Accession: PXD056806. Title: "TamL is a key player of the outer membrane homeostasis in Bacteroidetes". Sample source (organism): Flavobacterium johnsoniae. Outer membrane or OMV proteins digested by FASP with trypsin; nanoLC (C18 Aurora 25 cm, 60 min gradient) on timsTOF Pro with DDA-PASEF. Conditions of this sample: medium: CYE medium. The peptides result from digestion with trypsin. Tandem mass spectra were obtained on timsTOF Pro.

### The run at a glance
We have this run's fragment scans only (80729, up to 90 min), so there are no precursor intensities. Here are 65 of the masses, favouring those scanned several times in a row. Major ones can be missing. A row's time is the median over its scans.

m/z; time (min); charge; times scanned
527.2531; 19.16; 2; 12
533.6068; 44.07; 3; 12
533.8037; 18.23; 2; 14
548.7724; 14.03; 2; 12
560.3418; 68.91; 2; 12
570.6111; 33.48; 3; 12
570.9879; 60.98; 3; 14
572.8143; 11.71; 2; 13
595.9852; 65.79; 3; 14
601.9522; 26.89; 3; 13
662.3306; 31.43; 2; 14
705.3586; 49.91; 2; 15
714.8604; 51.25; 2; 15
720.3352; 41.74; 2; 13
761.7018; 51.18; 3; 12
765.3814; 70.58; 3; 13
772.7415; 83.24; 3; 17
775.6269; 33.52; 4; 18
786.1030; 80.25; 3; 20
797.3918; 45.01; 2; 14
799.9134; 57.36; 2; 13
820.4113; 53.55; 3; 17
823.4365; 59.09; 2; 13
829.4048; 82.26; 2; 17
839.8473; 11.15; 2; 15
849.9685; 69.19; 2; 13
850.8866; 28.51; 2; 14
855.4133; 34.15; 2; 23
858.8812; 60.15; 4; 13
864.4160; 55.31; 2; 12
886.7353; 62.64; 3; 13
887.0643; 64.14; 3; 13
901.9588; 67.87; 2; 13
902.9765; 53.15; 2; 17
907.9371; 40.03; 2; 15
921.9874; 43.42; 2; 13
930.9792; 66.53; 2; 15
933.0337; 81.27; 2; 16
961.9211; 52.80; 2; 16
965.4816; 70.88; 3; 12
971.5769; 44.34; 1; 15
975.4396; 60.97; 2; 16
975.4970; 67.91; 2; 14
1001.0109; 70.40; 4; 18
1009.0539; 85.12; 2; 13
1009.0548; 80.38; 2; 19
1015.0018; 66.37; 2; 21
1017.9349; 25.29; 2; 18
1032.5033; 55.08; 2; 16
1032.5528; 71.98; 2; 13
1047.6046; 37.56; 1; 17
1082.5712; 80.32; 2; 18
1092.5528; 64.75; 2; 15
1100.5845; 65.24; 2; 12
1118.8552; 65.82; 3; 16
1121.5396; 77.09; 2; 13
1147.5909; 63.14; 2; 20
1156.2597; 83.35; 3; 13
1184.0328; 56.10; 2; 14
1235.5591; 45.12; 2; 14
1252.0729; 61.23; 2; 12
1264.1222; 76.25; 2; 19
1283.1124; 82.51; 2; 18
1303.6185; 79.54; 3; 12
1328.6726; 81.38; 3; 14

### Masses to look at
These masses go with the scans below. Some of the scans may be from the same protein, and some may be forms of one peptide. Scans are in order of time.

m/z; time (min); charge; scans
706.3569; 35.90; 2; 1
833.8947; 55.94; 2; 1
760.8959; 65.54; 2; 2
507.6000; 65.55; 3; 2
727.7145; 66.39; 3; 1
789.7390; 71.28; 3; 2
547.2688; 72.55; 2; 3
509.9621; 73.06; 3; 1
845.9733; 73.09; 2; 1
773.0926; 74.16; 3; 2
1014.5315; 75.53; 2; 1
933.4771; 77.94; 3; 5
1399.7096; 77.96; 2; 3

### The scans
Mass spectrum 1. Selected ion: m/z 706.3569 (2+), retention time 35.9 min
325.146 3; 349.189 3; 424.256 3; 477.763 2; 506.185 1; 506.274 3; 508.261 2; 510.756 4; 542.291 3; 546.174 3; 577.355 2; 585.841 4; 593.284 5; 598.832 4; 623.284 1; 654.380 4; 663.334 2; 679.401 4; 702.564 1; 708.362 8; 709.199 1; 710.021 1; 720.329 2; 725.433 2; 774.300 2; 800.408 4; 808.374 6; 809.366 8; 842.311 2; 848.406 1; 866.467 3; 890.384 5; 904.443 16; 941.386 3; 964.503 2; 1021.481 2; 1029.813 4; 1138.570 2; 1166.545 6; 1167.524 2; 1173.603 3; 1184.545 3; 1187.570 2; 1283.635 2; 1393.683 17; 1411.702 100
Leading candidate: KVYNVGQDMMVK (prob. 0.99)
Assignments: 508.261 y(4), 623.284 y(5), 808.374 y(7), 904.443 b(8), 1021.481 y(9), 1166.545 b(10), 1167.524 y(10)-NH3, 1184.545 y(10), 1283.635 y(11), 1411.702 p

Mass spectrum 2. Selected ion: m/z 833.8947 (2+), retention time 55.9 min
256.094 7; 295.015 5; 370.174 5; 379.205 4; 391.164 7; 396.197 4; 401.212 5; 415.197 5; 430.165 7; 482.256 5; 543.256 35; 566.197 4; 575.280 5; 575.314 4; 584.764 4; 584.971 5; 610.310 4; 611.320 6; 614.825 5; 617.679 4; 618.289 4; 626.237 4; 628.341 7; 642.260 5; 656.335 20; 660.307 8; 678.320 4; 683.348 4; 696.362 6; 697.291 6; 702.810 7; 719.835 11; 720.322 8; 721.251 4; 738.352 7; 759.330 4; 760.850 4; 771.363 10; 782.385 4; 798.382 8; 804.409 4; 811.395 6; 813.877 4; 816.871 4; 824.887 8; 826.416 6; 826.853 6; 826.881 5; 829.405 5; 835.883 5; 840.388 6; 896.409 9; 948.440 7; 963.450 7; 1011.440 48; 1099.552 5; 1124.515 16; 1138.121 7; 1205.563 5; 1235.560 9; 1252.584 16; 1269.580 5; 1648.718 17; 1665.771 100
Leading candidate: IDWQLN(+0.98)GTYNGEQK (prob. 0.99)
Assignments: 415.197 b(3), 543.256 b(4), 575.280 y(5), 618.289 y(11)-NH3(2+), 628.341 a(5), 656.335 b(5), 719.835 y(12)(2+), 720.322 y(6)-H2O, 738.352 y(6), 771.363 b(6), 824.887 p-H2O(2+), 896.409 y(8), 1011.440 y(9), 1124.515 y(10), 1235.560 y(11)-NH3, 1252.584 y(11)

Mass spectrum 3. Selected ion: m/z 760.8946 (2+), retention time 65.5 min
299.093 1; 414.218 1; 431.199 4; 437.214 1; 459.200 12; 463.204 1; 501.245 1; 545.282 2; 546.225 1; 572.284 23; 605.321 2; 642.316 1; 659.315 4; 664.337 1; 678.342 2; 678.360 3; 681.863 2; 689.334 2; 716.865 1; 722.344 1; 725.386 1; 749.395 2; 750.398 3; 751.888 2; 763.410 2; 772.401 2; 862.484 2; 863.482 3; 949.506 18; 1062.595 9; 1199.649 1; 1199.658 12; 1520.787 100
Leading candidate: ASYHISLANEFLR (prob. 0.99)
Assignments: 459.200 b(4), 501.245 int. SYHI, 572.284 b(5), 659.315 b(6), 678.360 y(5), 681.863 y(11)(2+), 716.865 y(12)-NH3(2+), 725.386 y(12)(2+), 749.395 y(6), 751.888 p-H2O(2+), 772.401 b(7), 862.484 y(7), 949.506 y(8), 1062.595 y(9), 1199.649 y(10), 1520.787 p

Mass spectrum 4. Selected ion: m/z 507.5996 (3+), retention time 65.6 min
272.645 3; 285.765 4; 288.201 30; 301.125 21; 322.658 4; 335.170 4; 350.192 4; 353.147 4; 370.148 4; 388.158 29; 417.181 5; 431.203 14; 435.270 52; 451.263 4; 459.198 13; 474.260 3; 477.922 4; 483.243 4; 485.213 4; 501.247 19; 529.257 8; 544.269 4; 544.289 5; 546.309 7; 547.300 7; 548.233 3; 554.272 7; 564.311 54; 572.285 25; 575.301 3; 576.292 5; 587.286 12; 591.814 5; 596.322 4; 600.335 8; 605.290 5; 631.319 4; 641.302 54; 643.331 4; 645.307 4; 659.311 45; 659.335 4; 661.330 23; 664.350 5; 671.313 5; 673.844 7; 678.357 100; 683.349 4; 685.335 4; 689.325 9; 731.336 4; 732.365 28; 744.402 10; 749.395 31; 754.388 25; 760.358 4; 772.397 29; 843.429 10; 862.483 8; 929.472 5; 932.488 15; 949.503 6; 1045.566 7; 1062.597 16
Same neutral mass as scan 3, at another charge and at about the same time. Shared peaks include scan 3's b(5), b(6), b(7), y(5), y(6), y(7), y(8) and y(9).
Leading candidate: ASYHISLANEFLR (prob. 0.99)
Assignments: 288.201 y(2), 431.203 a(4), 435.270 y(3), 451.263 int. HISL, 459.198 b(4), 501.247 int. SYHI, 544.289 a(5), 546.309 y(4)-H2O, 554.272 b(5)-H2O, 564.311 y(4), 572.285 b(5), 591.814 y(10)-NH3(2+), 600.335 y(10)(2+), 631.319 a(6), 641.302 b(6)-H2O, 659.311 b(6), 661.330 y(5)-NH3, 673.844 b(12)(2+), 678.357 y(5), 732.365 y(6)-NH3, 744.402 a(7), 749.395 y(6), 754.388 b(7)-H2O, 772.397 b(7), 843.429 b(8), 862.483 y(7), 932.488 y(8)-NH3, 949.503 y(8), 1045.566 y(9)-NH3, 1062.597 y(9)

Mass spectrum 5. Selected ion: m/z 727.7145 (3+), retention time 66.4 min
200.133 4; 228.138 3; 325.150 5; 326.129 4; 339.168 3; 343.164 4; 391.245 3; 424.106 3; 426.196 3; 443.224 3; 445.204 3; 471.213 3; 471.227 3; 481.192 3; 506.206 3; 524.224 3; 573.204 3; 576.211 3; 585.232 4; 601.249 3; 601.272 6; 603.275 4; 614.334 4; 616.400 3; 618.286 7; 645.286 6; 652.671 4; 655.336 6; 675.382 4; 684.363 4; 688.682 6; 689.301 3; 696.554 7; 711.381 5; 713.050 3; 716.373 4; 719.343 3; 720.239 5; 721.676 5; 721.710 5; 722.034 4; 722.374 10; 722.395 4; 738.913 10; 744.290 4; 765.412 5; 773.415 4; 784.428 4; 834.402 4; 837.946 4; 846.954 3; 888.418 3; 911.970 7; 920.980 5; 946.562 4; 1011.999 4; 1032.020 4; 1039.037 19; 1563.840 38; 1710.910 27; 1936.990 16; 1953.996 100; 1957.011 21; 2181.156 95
Leading candidate: NLDQFSMNTALSKDILKDK (prob. 0.90)
Assignments: 228.138 b(2), 325.150 b(3)-H2O, 326.129 b(3)-NH3, 343.164 b(3), 443.224 a(4), 471.227 b(4), 601.272 b(5)-NH3, 616.400 y(5), 618.286 b(5), 721.710 p-H2O(3+), 722.034 p-NH3(3+), 722.374 p-NH3(3+) isotope, 738.913 y(13)(2+), 773.415 y(14)-H2O(2+), 846.954 y(15)-H2O(2+), 946.562 y(8), 1563.840 y(14), 1710.910 y(15), 1936.990 y(17)-NH3, 1953.996 y(17)

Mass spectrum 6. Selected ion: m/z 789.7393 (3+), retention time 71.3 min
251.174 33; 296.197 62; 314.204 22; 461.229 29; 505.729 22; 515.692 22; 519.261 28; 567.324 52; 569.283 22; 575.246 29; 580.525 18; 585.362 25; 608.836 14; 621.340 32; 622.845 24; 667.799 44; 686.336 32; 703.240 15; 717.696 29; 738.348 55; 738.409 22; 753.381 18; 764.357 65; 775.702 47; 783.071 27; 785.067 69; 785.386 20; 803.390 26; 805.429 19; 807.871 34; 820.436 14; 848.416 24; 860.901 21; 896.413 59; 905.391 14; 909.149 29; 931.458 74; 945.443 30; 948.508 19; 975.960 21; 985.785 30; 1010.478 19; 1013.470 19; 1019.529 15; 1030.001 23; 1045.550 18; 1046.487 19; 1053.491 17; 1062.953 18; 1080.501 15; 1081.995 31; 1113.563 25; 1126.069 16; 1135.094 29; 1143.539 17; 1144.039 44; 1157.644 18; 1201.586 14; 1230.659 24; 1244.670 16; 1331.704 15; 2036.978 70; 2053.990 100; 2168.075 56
Leading candidate: VTLPYKIDWQLNGTYNGEQK (prob. 0.90)
Assignments: 296.197 b(3)-H2O, 314.204 b(3), 461.229 y(4), 505.729 y(9)(2+), 622.845 b(10)(2+), 738.348 y(6), 896.413 y(8), 1126.069 y(19)-NH3(2+), 1244.670 b(10), 2036.978 y(17)-NH3, 2053.990 y(17)

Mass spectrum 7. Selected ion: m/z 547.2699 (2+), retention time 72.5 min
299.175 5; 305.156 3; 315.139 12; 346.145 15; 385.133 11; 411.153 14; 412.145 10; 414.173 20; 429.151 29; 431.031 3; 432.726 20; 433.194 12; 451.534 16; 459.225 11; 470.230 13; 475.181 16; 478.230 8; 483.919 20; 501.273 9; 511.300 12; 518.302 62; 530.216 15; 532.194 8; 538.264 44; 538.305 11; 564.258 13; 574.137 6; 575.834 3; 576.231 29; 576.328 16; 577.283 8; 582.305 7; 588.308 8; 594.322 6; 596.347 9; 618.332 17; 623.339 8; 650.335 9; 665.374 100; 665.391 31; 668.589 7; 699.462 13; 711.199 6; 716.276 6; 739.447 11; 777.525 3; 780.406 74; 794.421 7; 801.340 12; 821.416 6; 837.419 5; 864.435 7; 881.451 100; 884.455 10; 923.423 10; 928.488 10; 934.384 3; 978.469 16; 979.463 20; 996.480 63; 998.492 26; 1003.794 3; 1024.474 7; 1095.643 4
Leading candidate: PDTDFPVFR (prob. 0.99)
Assignments: 305.156 y(2)-NH3, 411.153 b(4)-H2O, 459.225 int. DFPV, 518.302 y(4), 538.264 p-H2O(2+), 576.231 b(5), 665.374 y(5), 780.406 y(6), 864.435 y(7)-NH3, 881.451 y(7), 978.469 y(8)-H2O, 979.463 y(8)-NH3, 996.480 y(8)

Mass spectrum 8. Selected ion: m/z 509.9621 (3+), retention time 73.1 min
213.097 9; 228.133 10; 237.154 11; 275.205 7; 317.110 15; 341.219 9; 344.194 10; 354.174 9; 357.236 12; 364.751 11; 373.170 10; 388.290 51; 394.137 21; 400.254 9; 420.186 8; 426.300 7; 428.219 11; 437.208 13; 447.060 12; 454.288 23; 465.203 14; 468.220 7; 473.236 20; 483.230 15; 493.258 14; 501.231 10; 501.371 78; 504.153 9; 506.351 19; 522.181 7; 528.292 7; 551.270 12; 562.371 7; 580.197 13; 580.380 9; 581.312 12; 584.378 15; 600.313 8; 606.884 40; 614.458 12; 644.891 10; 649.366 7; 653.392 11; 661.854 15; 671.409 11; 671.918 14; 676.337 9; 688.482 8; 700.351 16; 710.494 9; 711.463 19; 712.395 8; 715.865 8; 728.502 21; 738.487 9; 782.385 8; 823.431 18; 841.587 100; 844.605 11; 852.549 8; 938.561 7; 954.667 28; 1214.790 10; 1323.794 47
Leading candidate: DAEGGSGIINIILKK (prob. 0.99)
Assignments: 228.133 int. IN, 275.205 y(2), 341.219 int. IIN, 364.751 y(6)(2+), 388.290 y(3), 501.371 y(4), 506.351 y(9)(2+), 606.884 y(12)(2+), 614.458 y(5), 671.409 y(13)(2+), 711.463 y(6)-NH3, 728.502 y(6), 841.587 y(7), 954.667 y(8), 1323.794 y(13)-H2O

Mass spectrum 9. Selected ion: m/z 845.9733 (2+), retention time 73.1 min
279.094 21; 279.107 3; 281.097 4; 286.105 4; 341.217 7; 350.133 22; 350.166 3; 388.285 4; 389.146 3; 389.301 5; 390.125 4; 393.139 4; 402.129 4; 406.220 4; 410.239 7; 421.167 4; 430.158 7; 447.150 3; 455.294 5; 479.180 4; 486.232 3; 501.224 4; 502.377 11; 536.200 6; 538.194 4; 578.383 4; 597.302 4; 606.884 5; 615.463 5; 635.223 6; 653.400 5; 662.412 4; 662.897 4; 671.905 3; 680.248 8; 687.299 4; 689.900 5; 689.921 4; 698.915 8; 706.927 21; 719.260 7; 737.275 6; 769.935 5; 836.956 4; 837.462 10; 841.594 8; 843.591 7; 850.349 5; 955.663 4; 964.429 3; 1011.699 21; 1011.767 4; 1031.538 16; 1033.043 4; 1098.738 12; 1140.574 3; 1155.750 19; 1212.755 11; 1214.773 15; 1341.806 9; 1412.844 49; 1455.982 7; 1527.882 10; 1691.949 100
Against scan 8, the neutral mass is about 163.07 Da heavier. Recurring here: scan 8's y(3), y(7) and y(12)(2+).
Leading candidate: YDAEGGSGIINIILKK (prob. 0.99)
Assignments: 279.094 b(2), 341.217 int. IIN, 350.133 b(3), 388.285 y(3), 479.180 b(4), 536.200 b(5), 578.383 y(11)(2+), 606.884 y(12)(2+), 662.412 y(13)-H2O(2+), 662.897 y(13)-NH3(2+), 680.248 b(7), 706.927 y(14)(2+), 719.260 b(8)-H2O, 737.275 b(8), 836.956 p-H2O(2+), 837.462 p-NH3(2+), 841.594 y(7), 850.349 b(9), 1011.699 y(9), 1098.738 y(10), 1155.750 y(11), 1212.755 y(12), 1341.806 y(13), 1412.844 y(14), 1527.882 y(15)

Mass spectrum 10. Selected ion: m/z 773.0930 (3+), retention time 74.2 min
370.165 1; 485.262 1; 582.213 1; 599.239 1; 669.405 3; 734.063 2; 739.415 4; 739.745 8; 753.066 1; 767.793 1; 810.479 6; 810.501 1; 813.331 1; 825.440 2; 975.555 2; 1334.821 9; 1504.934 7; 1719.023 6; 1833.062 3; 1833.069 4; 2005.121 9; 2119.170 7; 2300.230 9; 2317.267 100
Leading candidate: TPNGDNVDGIPVILSRPINLGR (prob. 0.90)
Assignments: 370.165 b(4), 582.213 b(6)-NH3, 599.239 b(6), 669.405 y(6), 810.479 y(15)(2+), 813.331 b(8), 1334.821 y(12), 1504.934 y(14), 1719.023 y(16), 1833.069 y(17), 2005.121 y(19), 2119.170 y(20), 2317.267 p

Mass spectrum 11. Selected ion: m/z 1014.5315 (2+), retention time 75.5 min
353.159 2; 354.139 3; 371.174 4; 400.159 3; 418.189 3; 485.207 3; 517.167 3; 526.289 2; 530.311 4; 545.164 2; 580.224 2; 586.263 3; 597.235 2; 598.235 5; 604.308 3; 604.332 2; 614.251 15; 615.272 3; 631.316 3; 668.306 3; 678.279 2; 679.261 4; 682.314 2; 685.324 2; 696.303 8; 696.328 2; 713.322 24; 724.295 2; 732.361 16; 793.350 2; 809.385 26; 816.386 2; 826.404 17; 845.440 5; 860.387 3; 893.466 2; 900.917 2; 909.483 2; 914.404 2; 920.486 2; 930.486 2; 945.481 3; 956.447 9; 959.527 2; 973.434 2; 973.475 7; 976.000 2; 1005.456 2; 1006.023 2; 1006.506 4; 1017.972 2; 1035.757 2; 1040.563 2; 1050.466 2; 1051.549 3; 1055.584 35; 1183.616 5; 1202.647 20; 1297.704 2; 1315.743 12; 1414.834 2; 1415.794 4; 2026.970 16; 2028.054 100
Leading candidate: NGAQNEVIFPIISDGNAIR (prob. 0.99)
Assignments: 353.159 b(4)-H2O, 354.139 b(4)-NH3, 371.174 b(4), 485.207 b(5), 526.289 int. PIISD, 530.311 y(5), 597.235 b(6)-NH3, 614.251 b(6), 685.324 a(7), 696.303 b(7)-NH3, 713.322 b(7), 732.361 y(7), 809.385 b(8)-NH3, 826.404 b(8), 845.440 y(8), 893.466 y(16)(2+), 920.486 y(17)-NH3(2+), 945.481 a(9), 956.447 b(9)-NH3, 973.475 b(9), 1006.023 p-NH3(2+), 1055.584 y(10), 1183.616 b(11), 1202.647 y(11), 1297.704 y(12)-H2O, 1315.743 y(12), 2028.054 p

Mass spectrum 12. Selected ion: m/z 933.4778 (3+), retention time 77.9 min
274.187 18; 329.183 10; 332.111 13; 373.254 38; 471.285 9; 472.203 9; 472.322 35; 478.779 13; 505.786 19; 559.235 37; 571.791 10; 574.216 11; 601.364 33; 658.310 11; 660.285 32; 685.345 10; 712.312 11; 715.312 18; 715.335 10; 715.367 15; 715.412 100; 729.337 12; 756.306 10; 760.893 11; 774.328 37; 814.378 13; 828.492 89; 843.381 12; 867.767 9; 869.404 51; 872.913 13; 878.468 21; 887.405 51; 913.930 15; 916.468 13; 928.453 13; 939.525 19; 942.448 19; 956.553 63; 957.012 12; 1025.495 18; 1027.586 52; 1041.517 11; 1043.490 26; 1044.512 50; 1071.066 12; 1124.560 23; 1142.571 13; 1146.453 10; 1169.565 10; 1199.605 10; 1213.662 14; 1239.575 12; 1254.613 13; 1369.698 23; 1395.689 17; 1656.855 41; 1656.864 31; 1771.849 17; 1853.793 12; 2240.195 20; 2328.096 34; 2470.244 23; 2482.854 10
Leading candidate: SIQDDTNLGVVNLSEDAAQLNEVVVR (prob. 0.99)
Assignments: 274.187 y(2), 329.183 b(3), 332.111 int. DDT, 373.254 y(3), 472.203 int. IQDD, 472.322 y(4), 478.779 y(8)(2+), 505.786 y(9)-NH3(2+), 559.235 b(5), 601.364 y(5), 660.285 b(6), 715.367 y(13)(2+), 715.412 y(6), 756.306 b(7)-H2O, 774.328 b(7), 828.492 y(7), 869.404 b(8)-H2O, 878.468 y(16)(2+), 887.405 b(8), 939.525 y(8)-NH3, 956.553 y(8), 1025.495 b(10)-H2O, 1027.586 y(9), 1043.490 b(10), 1124.560 b(11)-H2O, 1142.571 b(11), 1213.662 y(11), 1239.575 b(12)-NH3, 1369.698 b(13), 1656.855 y(15), 1771.849 b(17), 2240.195 y(21), 2470.244 y(23)

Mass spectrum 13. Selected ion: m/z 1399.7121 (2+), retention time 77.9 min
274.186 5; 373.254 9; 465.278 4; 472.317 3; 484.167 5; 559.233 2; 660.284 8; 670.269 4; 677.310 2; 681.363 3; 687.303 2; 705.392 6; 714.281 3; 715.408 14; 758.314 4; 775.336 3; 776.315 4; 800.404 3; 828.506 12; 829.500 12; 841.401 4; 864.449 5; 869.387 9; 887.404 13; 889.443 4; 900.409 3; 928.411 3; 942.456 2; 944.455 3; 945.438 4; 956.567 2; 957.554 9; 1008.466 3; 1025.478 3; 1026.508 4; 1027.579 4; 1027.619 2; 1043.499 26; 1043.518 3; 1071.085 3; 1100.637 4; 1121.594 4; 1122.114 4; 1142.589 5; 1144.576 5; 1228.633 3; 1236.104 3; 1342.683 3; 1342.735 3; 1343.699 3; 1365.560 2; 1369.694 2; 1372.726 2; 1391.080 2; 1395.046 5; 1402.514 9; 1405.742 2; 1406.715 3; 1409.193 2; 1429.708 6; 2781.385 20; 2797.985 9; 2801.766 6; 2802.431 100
The same neutral mass as scan 12, at another charge and at about the same time. Recurring here: that scan's b(13), y(2), y(3), y(4), y(6), y(7), y(8) and y(9).
Leading candidate: SIQDDTNLGVVNLSEDAAQLNEVVVR (prob. 0.99)
Assignments: 274.186 y(2), 373.254 y(3), 472.317 y(4), 559.233 b(5), 660.284 b(6), 715.408 y(6), 828.506 y(7), 869.387 b(8)-H2O, 887.404 b(8), 956.567 y(8), 1025.478 b(10)-H2O, 1027.579 y(9), 1043.499 b(10), 1142.589 b(11), 1342.683 y(12), 1369.694 b(13), 1429.708 y(13)

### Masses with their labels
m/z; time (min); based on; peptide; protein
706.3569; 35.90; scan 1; KVYNVGQDMMVK; TonB-dependent receptor (A5FAJ0)
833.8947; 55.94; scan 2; IDWQLN(+0.98)GTYNGEQK; TonB-dependent receptor (A5FAJ0)
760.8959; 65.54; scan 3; ASYHISLANEFLR; RagB/SusD domain protein (A5FK32)
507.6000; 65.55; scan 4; ASYHISLANEFLR; RagB/SusD domain protein (A5FK32)
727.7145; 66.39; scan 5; NLDQFSMNTALSKDILKDK; TonB-dependent receptor (A5FAJ0)
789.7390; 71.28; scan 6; VTLPYKIDWQLNGTYNGEQK; TonB-dependent receptor (A5FAJ0)
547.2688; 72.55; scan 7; PDTDFPVFR; RagB/SusD domain protein (A5FK32)
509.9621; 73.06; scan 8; DAEGGSGIINIILKK; TonB-dependent receptor (A5FAJ0)
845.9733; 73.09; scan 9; YDAEGGSGIINIILKK; TonB-dependent receptor (A5FAJ0)
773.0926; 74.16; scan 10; TPNGDNVDGIPVILSRPINLGR; TonB-dependent receptor (A5FAJ0)
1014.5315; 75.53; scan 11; NGAQNEVIFPIISDGNAIR; RagB/SusD domain protein (A5FK32)
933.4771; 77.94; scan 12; SIQDDTNLGVVNLSEDAAQLNEVVVR; TonB-dependent receptor (A5FAJ0)
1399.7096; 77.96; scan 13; SIQDDTNLGVVNLSEDAAQLNEVVVR; TonB-dependent receptor (A5FAJ0)

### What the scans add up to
- Scans 1, 2, 5, 6, 8, 9, 10, 12 and 13: 8 peptides of TonB-dependent receptor (Fjoh_4785, A5FAJ0). These scans cover residues 100-125, 138-149, 218-233, 615-636, 700-719 and 725-743 of its 822 residues.
- Scans 3, 4, 7 and 11: 3 peptides of RagB/SusD domain protein (Fjoh_1406, A5FK32). These scans cover residues 131-143, 294-312 and 407-415 of its 534 residues.